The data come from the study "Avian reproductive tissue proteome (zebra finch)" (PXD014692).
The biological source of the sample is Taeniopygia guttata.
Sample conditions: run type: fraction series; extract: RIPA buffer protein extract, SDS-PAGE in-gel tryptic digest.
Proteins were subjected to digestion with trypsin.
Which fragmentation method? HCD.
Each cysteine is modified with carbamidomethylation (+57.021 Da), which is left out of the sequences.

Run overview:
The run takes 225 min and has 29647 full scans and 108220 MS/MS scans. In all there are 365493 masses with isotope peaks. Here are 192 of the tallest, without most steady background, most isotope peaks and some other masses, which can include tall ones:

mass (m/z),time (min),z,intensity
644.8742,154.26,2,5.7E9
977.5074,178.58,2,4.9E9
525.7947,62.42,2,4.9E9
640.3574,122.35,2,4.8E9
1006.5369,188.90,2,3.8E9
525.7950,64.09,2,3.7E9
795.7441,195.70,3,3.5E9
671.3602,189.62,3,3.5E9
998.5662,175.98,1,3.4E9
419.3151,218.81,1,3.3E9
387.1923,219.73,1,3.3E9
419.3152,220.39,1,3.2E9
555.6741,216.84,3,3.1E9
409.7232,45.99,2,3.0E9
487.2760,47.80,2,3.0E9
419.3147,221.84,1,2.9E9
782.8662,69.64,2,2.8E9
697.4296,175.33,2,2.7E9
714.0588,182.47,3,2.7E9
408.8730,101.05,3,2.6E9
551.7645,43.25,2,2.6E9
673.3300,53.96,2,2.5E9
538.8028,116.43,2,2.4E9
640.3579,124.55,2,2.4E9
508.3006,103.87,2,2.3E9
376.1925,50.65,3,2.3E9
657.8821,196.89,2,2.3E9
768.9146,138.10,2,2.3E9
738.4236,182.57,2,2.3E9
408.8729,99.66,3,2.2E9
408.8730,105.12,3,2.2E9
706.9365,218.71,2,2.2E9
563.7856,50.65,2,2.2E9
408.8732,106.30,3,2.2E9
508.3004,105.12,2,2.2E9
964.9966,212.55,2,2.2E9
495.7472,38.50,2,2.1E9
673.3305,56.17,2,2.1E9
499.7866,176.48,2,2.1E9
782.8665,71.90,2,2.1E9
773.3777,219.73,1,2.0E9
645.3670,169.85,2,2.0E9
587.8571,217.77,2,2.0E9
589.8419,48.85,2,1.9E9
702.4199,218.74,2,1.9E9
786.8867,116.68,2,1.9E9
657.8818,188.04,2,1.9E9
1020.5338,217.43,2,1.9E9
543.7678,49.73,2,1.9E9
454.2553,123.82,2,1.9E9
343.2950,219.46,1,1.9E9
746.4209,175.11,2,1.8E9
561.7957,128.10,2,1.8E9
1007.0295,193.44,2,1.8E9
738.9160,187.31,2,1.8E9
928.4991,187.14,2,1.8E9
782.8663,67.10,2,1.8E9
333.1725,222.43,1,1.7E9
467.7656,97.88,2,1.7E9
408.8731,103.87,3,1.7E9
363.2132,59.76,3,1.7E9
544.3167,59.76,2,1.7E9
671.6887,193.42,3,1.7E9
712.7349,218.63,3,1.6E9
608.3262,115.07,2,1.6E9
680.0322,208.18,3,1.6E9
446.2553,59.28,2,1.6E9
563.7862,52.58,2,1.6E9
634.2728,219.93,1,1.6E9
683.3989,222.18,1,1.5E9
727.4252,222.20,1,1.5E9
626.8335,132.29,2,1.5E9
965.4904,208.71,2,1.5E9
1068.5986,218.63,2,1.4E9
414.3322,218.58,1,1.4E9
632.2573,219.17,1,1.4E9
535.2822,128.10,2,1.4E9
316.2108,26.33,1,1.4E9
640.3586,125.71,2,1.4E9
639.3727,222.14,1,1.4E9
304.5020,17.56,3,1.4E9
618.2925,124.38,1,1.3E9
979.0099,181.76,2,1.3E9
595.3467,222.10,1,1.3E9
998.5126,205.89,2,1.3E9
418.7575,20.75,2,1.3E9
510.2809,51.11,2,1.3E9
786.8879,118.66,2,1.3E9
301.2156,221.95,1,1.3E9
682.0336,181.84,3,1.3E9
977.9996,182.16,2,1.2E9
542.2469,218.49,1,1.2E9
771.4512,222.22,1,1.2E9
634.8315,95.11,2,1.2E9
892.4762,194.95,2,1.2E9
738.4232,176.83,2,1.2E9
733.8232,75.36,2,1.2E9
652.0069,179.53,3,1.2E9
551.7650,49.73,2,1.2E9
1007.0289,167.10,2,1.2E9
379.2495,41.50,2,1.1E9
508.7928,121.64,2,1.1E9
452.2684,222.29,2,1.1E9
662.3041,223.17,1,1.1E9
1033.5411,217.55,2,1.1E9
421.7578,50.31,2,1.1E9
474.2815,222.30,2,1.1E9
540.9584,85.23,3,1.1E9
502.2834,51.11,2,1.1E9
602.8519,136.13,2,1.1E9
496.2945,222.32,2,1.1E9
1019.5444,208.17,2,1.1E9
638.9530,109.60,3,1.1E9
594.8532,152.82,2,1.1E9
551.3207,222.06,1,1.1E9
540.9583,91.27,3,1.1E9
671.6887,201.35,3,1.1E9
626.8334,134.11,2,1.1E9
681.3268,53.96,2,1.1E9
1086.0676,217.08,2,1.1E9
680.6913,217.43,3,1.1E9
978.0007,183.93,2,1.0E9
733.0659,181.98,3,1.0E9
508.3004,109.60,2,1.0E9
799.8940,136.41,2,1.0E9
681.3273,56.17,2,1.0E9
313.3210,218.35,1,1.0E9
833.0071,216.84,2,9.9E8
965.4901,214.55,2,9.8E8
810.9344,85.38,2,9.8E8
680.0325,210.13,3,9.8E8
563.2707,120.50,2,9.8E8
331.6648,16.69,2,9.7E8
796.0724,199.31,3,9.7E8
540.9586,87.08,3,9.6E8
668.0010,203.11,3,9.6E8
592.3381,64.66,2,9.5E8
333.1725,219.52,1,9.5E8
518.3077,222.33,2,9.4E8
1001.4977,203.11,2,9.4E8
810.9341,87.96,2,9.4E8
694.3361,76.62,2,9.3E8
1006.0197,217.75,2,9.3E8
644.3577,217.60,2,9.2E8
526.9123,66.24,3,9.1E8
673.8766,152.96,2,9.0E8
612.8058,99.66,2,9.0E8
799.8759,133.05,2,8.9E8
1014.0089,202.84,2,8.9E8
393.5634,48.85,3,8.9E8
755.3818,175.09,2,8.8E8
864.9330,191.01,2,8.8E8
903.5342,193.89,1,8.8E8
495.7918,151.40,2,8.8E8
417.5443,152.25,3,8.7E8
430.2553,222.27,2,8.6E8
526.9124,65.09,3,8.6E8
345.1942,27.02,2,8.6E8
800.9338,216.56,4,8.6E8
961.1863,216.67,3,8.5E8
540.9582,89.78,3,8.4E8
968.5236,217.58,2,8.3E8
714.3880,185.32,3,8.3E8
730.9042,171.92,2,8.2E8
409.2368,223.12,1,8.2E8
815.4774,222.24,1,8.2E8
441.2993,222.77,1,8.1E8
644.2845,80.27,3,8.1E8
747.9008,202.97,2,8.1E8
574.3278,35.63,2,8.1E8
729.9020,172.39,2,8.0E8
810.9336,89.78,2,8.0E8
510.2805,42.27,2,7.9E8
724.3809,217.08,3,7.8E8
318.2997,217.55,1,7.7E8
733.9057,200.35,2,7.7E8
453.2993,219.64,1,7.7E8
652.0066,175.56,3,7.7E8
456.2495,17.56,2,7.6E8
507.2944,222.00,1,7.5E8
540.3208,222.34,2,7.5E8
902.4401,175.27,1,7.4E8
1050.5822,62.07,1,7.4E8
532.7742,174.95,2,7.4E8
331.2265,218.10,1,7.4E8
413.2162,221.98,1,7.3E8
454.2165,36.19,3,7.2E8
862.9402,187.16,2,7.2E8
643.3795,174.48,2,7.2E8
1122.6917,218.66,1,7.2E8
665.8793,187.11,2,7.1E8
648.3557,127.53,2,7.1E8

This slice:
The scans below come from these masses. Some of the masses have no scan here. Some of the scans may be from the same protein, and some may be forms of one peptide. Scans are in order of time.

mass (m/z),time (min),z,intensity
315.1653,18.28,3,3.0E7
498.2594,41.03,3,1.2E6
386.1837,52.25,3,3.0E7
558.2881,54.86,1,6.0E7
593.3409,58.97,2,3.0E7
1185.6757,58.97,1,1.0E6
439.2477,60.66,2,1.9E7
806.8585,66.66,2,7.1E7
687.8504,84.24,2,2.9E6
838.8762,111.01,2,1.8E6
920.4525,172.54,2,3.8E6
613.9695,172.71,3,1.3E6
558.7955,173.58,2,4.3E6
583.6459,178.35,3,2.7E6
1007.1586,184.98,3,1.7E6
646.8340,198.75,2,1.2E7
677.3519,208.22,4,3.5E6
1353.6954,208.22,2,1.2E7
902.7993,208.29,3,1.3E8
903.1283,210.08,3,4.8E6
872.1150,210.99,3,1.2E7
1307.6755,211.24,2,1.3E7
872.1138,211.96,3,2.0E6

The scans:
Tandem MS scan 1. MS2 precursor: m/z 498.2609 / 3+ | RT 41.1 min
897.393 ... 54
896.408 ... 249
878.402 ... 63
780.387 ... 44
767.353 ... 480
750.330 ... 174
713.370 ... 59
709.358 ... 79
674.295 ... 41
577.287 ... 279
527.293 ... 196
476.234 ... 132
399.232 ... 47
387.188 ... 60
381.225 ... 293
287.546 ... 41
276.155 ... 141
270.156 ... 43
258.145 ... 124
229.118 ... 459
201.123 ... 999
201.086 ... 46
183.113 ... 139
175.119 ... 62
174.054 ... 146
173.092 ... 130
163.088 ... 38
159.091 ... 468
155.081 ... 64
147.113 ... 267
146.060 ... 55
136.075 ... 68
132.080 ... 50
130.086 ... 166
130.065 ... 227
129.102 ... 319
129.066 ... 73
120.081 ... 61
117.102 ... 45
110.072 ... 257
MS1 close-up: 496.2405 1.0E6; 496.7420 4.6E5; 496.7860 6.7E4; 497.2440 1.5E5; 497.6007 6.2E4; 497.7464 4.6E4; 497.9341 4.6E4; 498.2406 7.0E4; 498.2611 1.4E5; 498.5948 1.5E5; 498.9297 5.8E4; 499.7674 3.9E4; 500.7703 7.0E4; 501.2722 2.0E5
Call: RLEQWAEAQPHK
Chance of being right: 0.99
Also possible: none
Source protein: Guanidinoacetate N-methyltransferase (GAMT, A0A674GTJ9)
Explained peaks: 147.113: y1, 381.225: y3, 709.358: y6, 780.387: y7, 399.232: b3, 527.293: b4, 713.370: b5, 129.102: y1-H2O, 130.086: y1-NH3, 110.072: imm H, 159.091: imm W

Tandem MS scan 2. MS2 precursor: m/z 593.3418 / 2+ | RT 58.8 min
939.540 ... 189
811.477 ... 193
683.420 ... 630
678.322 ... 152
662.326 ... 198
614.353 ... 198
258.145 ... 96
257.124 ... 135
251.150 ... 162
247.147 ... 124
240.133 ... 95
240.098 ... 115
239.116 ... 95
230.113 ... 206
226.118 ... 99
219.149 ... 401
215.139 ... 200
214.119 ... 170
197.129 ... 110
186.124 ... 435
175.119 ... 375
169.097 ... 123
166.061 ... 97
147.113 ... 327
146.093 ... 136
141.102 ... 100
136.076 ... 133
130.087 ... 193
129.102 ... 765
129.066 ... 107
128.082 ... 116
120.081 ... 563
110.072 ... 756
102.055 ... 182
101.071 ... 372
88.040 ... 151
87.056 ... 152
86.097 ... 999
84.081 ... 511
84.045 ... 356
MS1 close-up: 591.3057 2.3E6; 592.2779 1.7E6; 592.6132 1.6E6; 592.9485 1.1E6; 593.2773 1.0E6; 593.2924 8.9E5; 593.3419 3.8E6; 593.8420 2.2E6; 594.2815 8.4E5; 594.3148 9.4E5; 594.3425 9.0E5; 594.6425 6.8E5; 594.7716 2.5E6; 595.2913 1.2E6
Call: FVQQPQVLAR
Chance of being right: 0.90
Also possible: none
Source protein: Synaptogyrin 2 (SYNGR2, A0A674HVY7)
Explained peaks: 175.119: y1, 683.420: y6, 811.477: y7, 939.540: y8, 247.147: b2, 219.149: a2, 84.045: imm Q-NH3, 86.097: imm L/I, 101.071: imm Q, 120.081: imm F

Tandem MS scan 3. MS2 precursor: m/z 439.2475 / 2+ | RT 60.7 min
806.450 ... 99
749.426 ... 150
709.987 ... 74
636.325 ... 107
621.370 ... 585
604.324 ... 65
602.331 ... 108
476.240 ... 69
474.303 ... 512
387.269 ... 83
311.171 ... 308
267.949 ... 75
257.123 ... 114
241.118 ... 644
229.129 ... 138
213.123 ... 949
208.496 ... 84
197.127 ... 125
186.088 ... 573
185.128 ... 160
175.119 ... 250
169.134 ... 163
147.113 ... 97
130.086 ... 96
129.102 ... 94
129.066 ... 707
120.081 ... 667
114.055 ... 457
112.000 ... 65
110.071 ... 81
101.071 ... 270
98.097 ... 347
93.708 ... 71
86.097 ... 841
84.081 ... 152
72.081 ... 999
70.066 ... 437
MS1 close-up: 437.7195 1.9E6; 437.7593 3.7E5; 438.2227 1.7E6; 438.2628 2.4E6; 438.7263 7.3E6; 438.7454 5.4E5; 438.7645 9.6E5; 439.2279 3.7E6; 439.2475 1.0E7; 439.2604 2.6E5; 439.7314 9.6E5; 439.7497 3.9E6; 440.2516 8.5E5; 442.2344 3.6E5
Call: AGGAFSLVR
Chance of being right: 0.99
Also possible: none
Source protein: Synaptogyrin 2 (SYNGR2, A0A674HVY7)
Explained peaks: 175.119: y1, 387.269: y3, 474.303: y4, 621.370: y5, 749.426: y7, 806.450: y8, 129.066: b2, 186.088: b3, 257.123: b4, 101.071: a2, 229.129: a4, 72.081: imm V, 86.097: imm L/I, 120.081: imm F

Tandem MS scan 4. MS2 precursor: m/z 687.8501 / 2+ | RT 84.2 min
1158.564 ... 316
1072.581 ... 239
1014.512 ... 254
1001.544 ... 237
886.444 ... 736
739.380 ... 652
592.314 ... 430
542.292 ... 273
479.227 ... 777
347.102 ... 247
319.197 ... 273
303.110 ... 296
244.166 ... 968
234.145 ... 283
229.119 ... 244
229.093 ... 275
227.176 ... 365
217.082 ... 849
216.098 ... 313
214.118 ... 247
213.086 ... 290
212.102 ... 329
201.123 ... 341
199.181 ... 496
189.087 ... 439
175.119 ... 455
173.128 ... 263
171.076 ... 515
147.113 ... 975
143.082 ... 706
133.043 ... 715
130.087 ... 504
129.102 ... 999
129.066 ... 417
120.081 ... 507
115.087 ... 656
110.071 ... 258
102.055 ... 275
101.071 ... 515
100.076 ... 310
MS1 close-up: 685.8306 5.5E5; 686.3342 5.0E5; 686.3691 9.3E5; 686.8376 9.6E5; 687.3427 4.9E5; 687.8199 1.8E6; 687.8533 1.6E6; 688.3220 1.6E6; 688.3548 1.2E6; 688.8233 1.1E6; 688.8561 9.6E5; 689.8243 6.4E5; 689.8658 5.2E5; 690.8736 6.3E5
Call: AACADLLTVTDPK
Chance of being right: 0.90
Also possible: none
Source protein: Sperm associated antigen 1 (SPAG1, H0ZP88)
Explained peaks: 147.113: y1, 244.166: y2, 1001.544: y9, 1072.581: y10, 143.082: b2, 303.110: b3, 129.102: y1-H2O, 130.087: y1-NH3, 542.292: y5-NH3, 115.087: a2, 347.102: int(CAD), 133.043: imm C(cam)

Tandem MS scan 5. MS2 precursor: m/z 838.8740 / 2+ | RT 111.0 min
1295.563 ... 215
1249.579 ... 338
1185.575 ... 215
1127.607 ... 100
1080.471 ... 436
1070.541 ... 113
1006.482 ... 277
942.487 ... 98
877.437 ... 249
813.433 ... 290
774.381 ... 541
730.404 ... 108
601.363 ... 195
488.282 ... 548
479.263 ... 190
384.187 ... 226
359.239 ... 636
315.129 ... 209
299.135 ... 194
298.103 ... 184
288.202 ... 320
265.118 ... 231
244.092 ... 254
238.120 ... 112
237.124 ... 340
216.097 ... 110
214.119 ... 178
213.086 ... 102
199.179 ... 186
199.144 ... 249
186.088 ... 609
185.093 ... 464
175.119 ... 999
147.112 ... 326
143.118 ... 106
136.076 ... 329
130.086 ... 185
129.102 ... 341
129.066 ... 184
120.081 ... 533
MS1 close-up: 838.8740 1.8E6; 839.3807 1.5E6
Call: [Acetyl]-AANEDQEM[Oxidation]ELEALR
Chance of being right: 0.99
Also possible: none
Source protein: RWD domain containing 4 (RWDD4, A0A674HAS2)
Explained peaks: 175.119: y1, 288.202: y2, 359.239: y3, 488.282: y4, 601.363: y5, 730.404: y6, 877.437: y7, 1006.482: y8, 1249.579: y10, 185.093: b2, 299.135: b3, 942.487: y8-CH4SO, 1070.541: y9-CH4SO, 1185.575: y10-CH4SO, 315.129: int(ANE)

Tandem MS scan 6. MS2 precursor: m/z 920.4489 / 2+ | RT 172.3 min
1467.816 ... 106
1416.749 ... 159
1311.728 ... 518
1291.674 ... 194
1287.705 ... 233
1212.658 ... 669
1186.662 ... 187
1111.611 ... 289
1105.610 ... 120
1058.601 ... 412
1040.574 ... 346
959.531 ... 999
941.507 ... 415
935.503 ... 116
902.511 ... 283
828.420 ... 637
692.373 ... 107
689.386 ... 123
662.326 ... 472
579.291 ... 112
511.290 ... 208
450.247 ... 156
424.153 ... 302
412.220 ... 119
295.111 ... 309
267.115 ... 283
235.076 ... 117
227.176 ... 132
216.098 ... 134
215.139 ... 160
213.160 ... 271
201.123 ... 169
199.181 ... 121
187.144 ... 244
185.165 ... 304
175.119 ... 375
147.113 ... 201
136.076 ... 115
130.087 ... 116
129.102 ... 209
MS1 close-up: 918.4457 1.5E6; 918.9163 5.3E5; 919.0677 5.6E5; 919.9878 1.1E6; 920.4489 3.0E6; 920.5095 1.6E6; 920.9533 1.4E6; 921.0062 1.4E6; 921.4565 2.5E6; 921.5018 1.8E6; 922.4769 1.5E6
Call: M[Oxidation]FEETQVGPLLEAGFR
Chance of being right: 0.99
Also possible: none
Source protein: Guanidinoacetate N-methyltransferase (GAMT, A0A674GTJ9)
Explained peaks: 175.119: y1, 450.247: y4, 579.291: y5, 692.373: y6, 902.511: y8, 959.531: y9, 1058.601: y10, 1186.662: y11, 1287.705: y12, 1416.749: y13, 295.111: b2, 424.153: b3, 267.115: a2, 199.181: int(LL-CO), 227.176: int(LL)
Probably co-isolated: TIGTGVVTAVLPLEQADR, charge 2, m/z 920.51; its peaks: 215.139: b2, 828.420: y7, 941.507: y8, 1040.574: y9, 1111.611: y10, 1212.658: y11, 1311.728: y12, 1467.816: y14

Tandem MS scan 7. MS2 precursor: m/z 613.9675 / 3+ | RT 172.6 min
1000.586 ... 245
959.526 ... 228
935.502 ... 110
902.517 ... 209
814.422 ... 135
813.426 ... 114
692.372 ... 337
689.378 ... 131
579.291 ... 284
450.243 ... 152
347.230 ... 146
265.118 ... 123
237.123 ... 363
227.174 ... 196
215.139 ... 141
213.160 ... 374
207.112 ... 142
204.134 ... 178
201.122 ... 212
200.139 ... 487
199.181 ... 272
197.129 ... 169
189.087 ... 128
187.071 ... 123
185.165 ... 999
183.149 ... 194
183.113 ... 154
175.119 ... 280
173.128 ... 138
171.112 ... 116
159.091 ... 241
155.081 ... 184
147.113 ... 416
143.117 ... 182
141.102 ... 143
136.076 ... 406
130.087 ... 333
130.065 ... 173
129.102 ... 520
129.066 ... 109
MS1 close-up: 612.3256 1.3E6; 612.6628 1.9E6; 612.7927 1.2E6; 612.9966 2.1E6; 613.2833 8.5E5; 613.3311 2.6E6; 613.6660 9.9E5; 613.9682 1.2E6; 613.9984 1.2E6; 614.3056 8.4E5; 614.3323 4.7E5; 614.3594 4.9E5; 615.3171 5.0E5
The same neutral mass as scan 6, at another charge and at about the same time. Recurring here: that scan's y1, y4, y5, y6, y8 and y9.
Call: M[Oxidation]FEETQVGPLLEAGFR
Chance of being right: 0.90
Also possible: none
Source protein: Guanidinoacetate N-methyltransferase (GAMT, A0A674GTJ9)
Explained peaks: 175.119: y1, 450.243: y4, 579.291: y5, 692.372: y6, 902.517: y8, 959.526: y9

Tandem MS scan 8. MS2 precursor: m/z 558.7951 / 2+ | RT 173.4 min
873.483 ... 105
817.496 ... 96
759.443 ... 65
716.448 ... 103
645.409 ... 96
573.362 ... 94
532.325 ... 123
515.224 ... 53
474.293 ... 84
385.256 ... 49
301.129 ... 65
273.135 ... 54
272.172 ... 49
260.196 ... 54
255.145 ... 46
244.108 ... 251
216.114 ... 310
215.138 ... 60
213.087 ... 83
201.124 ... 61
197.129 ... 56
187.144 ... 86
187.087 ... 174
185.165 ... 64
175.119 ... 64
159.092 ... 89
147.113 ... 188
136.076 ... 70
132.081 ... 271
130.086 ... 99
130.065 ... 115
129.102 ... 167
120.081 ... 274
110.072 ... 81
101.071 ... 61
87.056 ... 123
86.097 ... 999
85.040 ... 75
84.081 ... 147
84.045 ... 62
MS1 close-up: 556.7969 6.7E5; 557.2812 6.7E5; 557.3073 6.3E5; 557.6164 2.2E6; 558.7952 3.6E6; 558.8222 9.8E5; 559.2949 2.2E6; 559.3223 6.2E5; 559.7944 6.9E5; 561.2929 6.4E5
Call: GWNWVDVIK
Chance of being right: 0.99
Also possible: none
Source protein: RWD domain containing 4 (RWDD4, A0A674HAS2)
Explained peaks: 147.113: y1, 260.196: y2, 474.293: y4, 573.362: y5, 759.443: y6, 873.483: y7, 244.108: b2, 129.102: y1-H2O, 130.086: y1-NH3, 216.114: a2, 273.135: int(WN-CO), 301.129: int(WN), 515.224: int(NWVD), 84.081: imm K-NH3, 86.097: imm L/I, 87.056: imm N, 159.092: imm W

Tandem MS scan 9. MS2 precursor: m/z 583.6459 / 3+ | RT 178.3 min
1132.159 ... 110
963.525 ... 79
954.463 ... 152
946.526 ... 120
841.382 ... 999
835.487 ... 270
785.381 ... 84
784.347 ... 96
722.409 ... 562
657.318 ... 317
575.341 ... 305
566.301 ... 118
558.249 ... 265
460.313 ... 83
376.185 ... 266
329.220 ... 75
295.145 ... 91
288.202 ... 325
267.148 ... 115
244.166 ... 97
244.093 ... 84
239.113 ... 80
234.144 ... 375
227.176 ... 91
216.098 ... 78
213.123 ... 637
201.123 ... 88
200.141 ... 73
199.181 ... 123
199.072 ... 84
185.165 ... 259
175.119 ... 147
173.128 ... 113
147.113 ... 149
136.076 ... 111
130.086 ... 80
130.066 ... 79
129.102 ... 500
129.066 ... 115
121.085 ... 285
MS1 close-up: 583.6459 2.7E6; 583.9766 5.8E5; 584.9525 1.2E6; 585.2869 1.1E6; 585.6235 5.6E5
Call: NEKGEVQQLFDLLSK at M+1
Chance of being right: 0.99
Also possible: none
Source protein: Sperm associated antigen 1 (SPAG1, H0ZP88)
Explained peaks: 147.113: y1, 234.144: y2, 460.313: y4, 575.341: y5, 722.409: y6, 835.487: y7, 244.093: b2, 558.249: b5, 657.318: b6, 785.381: b7, 129.102: y1-H2O, 130.086: y1-NH3, 329.220: y3-H2O, 946.526: y8-NH3, 216.098: a2, 376.185: int(LFD)

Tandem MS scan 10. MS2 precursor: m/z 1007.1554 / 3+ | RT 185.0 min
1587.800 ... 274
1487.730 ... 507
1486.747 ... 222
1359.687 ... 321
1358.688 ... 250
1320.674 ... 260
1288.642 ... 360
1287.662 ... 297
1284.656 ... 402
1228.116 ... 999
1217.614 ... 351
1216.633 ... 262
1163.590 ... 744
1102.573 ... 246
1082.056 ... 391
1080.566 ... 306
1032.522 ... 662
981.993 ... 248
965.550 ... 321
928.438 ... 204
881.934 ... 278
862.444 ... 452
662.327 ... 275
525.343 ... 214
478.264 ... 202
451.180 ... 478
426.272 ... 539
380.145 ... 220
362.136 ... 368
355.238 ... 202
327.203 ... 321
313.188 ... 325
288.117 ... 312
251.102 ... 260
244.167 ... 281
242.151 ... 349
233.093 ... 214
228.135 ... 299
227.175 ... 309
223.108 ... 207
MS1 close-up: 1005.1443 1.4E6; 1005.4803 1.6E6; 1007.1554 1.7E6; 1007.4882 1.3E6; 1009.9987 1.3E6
Call: YSEAIEYVTSLGEQRPDDLSILYSNR at M+1
Chance of being right: 0.90
Also possible: none
Source protein: Sperm associated antigen 1 (SPAG1, H0ZP88)
Explained peaks: 965.550: y8, 1080.566: y9, 881.934: y15++, 981.993: y17++, 1032.522: y18++, 1082.056: y19++, 1163.590: y20++, 1228.116: y21++, 1284.656: y22++, 251.102: b2, 380.145: b3, 451.180: b4, 233.093: b2-H2O, 362.136: b3-H2O, 223.108: a2, 227.175: int(IL), 288.117: int(SEA)

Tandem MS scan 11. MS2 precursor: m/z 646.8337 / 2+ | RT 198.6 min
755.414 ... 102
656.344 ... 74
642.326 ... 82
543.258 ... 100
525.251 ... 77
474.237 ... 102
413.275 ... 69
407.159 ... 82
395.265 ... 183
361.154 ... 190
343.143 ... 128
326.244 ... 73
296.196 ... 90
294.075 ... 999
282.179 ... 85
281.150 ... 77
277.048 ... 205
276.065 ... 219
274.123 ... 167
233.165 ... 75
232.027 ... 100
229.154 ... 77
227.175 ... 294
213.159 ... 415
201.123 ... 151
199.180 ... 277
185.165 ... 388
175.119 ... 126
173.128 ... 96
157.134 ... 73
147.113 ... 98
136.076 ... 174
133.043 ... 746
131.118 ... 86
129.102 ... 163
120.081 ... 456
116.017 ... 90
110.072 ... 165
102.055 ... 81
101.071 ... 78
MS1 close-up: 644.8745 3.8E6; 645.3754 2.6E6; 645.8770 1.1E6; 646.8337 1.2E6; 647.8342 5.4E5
Call: VLLSICSLLCD
Chance of being right: 0.99
Also possible: none
Source protein: E2 ubiquitin-conjugating enzyme (UBE2D3, H0YZS6)
Explained peaks: 294.075: y2, 407.159: y3, 213.159: b2, 326.244: b3, 413.275: b4, 276.065: y2-H2O, 395.265: b4-H2O, 755.414: b7-H2O, 185.165: a2, 343.143: int(SIC-H2O), 361.154: int(SIC), 474.237: int(LSIC), 133.043: imm C(cam)

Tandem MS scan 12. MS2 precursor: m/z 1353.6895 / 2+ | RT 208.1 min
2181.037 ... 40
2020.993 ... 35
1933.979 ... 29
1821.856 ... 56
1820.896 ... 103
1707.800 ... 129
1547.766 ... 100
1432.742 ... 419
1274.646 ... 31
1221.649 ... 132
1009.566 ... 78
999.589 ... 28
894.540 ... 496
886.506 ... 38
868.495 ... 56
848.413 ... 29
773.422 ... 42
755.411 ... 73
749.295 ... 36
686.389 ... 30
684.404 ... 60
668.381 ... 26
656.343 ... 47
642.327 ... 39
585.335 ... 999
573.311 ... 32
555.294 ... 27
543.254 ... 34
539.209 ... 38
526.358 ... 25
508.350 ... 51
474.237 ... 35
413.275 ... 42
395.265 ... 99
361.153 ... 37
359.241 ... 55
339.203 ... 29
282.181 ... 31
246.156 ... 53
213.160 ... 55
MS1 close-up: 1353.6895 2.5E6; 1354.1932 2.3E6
Relative to scan 11, this peptide measures about 1413.71 Da heavier. The peaks in common include scan 11's b2 and b4. Shifted by that mass: scan 11's y2 to 1707.800 (y15 here), y3 to 1820.896 (y16 here).
Call: VLLSICSLLCDPNPDDPLVPEIAR
Chance of being right: 0.99
Also possible: none
Source protein: E2 ubiquitin-conjugating enzyme (UBE2D3, H0YZS6)
Explained peaks: 246.156: y2, 359.241: y3, 585.335: y5, 684.404: y6, 894.540: y8, 1009.566: y9, 1221.649: y11, 1432.742: y13, 1547.766: y14, 1707.800: y15, 1820.896: y16, 1933.979: y17, 2020.993: y18, 2181.037: y19, 213.160: b2, 413.275: b4, 526.358: b5, 686.389: b6, 773.422: b7, 886.506: b8, 999.589: b9, 1274.646: b11, 395.265: b4-H2O, 508.350: b5-H2O, 668.381: b6-H2O, 755.411: b7-H2O, 868.495: b8-H2O, 361.153: int(SIC), 474.237: int(LSIC), 539.209: int(PNPDD)

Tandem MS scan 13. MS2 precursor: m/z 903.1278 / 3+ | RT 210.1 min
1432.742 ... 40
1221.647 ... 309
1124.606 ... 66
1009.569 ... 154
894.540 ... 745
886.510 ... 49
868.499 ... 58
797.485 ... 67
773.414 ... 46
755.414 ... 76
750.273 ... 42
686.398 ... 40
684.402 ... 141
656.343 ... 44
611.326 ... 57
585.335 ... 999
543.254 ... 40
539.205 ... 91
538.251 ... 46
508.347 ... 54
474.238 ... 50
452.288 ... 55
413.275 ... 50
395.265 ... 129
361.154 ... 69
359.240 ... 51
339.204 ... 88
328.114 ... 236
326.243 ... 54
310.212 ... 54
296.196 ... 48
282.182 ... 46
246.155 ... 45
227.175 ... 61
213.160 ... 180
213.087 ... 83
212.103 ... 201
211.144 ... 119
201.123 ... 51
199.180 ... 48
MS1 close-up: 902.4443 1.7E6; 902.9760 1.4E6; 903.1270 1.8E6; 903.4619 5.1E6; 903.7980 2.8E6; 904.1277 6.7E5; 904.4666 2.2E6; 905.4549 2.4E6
Call: VLLSICSLLCDPNPDDPLVPEIAR at M+1
Chance of being right: 0.60
Also possible: VLLSICSLLCDPN[Deamidated]PDDPLVPEIAR (confidence 0.20); other (confidence 0.20)
Source protein: E2 ubiquitin-conjugating enzyme (UBE2D3, H0YZS6), if the peptide is right
Explained peaks (first sequence): 246.155: y2, 359.240: y3, 585.335: y5, 684.402: y6, 797.485: y7, 894.540: y8, 1009.569: y9, 1124.606: y10, 1221.647: y11, 611.326: y11++, 1432.742: y13, 213.160: b2, 326.243: b3, 413.275: b4, 686.398: b6, 773.414: b7, 886.510: b8, 395.265: b4-H2O, 508.347: b5-H2O, 755.414: b7-H2O, 868.499: b8-H2O, 199.180: int(LL-CO), 201.123: int(LS), 211.144: int(PL), 212.103: int(PN), 213.087: int(DP), 227.175: int(LL), 310.212: int(PLV), 328.114: int(PDD), 361.154: int(SIC), 474.238: int(LSIC), 538.251: int(PDDPL), 539.205: int(PNPDD)

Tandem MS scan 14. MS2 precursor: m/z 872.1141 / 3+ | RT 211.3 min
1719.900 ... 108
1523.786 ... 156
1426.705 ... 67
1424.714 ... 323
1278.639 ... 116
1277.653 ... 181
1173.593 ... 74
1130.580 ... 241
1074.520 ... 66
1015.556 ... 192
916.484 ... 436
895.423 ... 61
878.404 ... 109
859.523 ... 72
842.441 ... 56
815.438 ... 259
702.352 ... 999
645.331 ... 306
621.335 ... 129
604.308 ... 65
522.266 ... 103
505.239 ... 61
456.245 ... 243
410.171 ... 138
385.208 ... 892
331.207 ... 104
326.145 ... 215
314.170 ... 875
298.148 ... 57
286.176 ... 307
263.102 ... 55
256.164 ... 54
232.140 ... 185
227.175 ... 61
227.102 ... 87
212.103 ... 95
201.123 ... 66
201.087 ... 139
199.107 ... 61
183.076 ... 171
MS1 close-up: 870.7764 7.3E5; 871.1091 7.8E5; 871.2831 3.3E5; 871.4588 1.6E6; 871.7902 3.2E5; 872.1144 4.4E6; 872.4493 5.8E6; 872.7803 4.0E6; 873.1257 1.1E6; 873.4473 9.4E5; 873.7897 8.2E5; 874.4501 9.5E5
Call: [Acetyl]-SALAANPNNPVVFFDVTIGGQEVGR
Chance of being right: 0.99
Also possible: none
Source protein: Peptidyl-prolyl cis-trans isomerase (PPIH, H1A3T3)
Explained peaks: 232.140: y2, 331.207: y3, 645.331: y6, 702.352: y7, 815.438: y8, 916.484: y9, 1015.556: y10, 1130.580: y11, 1277.653: y12, 1424.714: y13, 1523.786: y14, 1719.900: y16, 201.087: b2, 314.170: b3, 385.208: b4, 456.245: b5, 895.423: b9, 183.076: b2-H2O, 878.404: b9-NH3, 1074.520: b11-NH3, 1173.593: b12-NH3, 286.176: a3, 201.123: int(VT), 212.103: int(NP), 256.164: int(ALA), 263.102: int(FD), 326.145: int(NPN), 410.171: int(FFD), 522.266: int(PNNPV), 621.335: int(PNNPVV)

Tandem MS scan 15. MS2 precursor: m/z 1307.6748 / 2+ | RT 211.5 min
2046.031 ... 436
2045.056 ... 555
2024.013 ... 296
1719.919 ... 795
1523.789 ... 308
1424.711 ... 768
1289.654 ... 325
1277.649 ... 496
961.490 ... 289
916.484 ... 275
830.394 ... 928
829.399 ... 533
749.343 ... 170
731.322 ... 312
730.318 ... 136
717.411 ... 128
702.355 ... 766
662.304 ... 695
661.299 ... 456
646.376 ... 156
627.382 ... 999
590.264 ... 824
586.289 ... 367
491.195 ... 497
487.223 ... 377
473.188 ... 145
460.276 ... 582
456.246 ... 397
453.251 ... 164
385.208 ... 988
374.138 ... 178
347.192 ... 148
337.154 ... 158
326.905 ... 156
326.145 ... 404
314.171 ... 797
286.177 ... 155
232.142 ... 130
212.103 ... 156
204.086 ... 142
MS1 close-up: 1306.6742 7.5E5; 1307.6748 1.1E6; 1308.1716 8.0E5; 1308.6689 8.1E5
Same neutral mass as scan 14, at another charge and at about the same time. The peaks in common include that scan's b5, y2, y7, y9, y12, y13, y14 and y16.
Call: [Acetyl]-SALAANPNNPVVFFDVTIGGQEVGR
Chance of being right: 0.90
Also possible: none
Source protein: Peptidyl-prolyl cis-trans isomerase (PPIH, H1A3T3)
Explained peaks: 232.142: y2, 702.355: y7, 916.484: y9, 1277.649: y12, 1424.711: y13, 1523.789: y14, 1719.919: y16, 2045.056: y19, 314.171: b3, 385.208: b4, 456.246: b5, 286.177: a3, 326.145: int(NPN)

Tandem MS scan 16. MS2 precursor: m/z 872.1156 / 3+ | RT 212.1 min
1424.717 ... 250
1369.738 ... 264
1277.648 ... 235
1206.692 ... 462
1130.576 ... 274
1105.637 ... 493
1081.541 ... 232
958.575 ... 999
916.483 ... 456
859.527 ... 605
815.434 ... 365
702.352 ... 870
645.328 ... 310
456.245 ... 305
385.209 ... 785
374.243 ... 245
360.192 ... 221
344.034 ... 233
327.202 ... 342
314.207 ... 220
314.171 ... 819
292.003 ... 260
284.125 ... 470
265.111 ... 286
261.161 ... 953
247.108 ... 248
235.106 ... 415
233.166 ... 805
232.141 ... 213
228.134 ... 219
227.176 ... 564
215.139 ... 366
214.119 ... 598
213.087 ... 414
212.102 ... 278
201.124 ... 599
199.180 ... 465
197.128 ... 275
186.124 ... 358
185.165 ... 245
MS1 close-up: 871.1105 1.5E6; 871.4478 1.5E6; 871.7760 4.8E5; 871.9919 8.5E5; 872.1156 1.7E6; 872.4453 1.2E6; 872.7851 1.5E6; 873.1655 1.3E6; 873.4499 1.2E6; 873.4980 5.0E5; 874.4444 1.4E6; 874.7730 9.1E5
Same precursor as scan 14. The peaks in common include that scan's y2, y6, y7, y8, y9, y11, y12 and y13.
Call: [Acetyl]-SALAANPNNPVVFFDVTIGGQEVGR
Chance of being right: 0.90
Also possible: none
Source protein: Peptidyl-prolyl cis-trans isomerase (PPIH, H1A3T3)
Explained peaks: 232.141: y2, 645.328: y6, 702.352: y7, 815.434: y8, 916.483: y9, 1130.576: y11, 1277.648: y12, 1424.717: y13, 314.171: b3, 385.209: b4, 456.245: b5, 228.134: int(IGG), 314.207: int(VTI), 327.202: int(ALAA)

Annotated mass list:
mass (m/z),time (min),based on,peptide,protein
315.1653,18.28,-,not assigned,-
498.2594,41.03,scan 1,RLEQWAEAQPHK,GAMT
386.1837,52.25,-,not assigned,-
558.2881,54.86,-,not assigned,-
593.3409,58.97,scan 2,FVQQPQVLAR,SYNGR2
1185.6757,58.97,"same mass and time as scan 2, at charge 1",FVQQPQVLAR,SYNGR2
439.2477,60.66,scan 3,AGGAFSLVR,SYNGR2
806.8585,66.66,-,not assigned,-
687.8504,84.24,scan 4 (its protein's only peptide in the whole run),AACADLLTVTDPK,SPAG1 (rests on one peptide)
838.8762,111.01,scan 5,[Acetyl]-AANEDQEM[Oxidation]ELEALR,RWDD4
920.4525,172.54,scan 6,M[Oxidation]FEETQVGPLLEAGFR,GAMT
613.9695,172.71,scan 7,M[Oxidation]FEETQVGPLLEAGFR,GAMT
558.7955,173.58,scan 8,GWNWVDVIK,RWDD4
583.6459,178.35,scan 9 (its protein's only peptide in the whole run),NEKGEVQQLFDLLSK at M+1,SPAG1 (rests on one peptide)
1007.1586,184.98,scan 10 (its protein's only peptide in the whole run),YSEAIEYVTSLGEQRPDDLSILYSNR at M+1,SPAG1 (rests on one peptide)
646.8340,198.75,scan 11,VLLSICSLLCD,UBE2D3
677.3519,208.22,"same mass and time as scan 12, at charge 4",VLLSICSLLCDPNPDDPLVPEIAR,UBE2D3
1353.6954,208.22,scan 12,VLLSICSLLCDPNPDDPLVPEIAR,UBE2D3
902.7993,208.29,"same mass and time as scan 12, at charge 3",VLLSICSLLCDPNPDDPLVPEIAR,UBE2D3
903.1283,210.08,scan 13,VLLSICSLLCDPNPDDPLVPEIAR at M+1 (uncertain),"UBE2D3, if the peptide is right"
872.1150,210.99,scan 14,[Acetyl]-SALAANPNNPVVFFDVTIGGQEVGR,PPIH
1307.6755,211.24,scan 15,[Acetyl]-SALAANPNNPVVFFDVTIGGQEVGR,PPIH
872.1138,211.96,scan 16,[Acetyl]-SALAANPNNPVVFFDVTIGGQEVGR,PPIH

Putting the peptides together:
- Scans 1, 6 and 7: 2 peptides of Guanidinoacetate N-methyltransferase (GAMT, A0A674GTJ9). These scans cover residues 143-154 and 248-263 of its 296 residues.
- Scans 2 and 3: 2 peptides of Synaptogyrin 2 (SYNGR2, A0A674HVY7). These scans cover residues 257-275 of its 470 residues.
- Scans 4, 9 and 10: 3 peptides of Sperm associated antigen 1 (SPAG1, H0ZP88). These scans cover residues 509-534, 872-884 and 941-955 of its 975 residues.
- Scans 5 and 8: 2 peptides of RWD domain containing 4 (RWDD4, A0A674HAS2). These scans cover residues 2-15 and 167-175 of its 202 residues.
- Scans 11 and 12: 2 peptides of E2 ubiquitin-conjugating enzyme (UBE2D3, H0YZS6). These scans cover residues 102-125 of its 155 residues. Scan 13 may belong here too.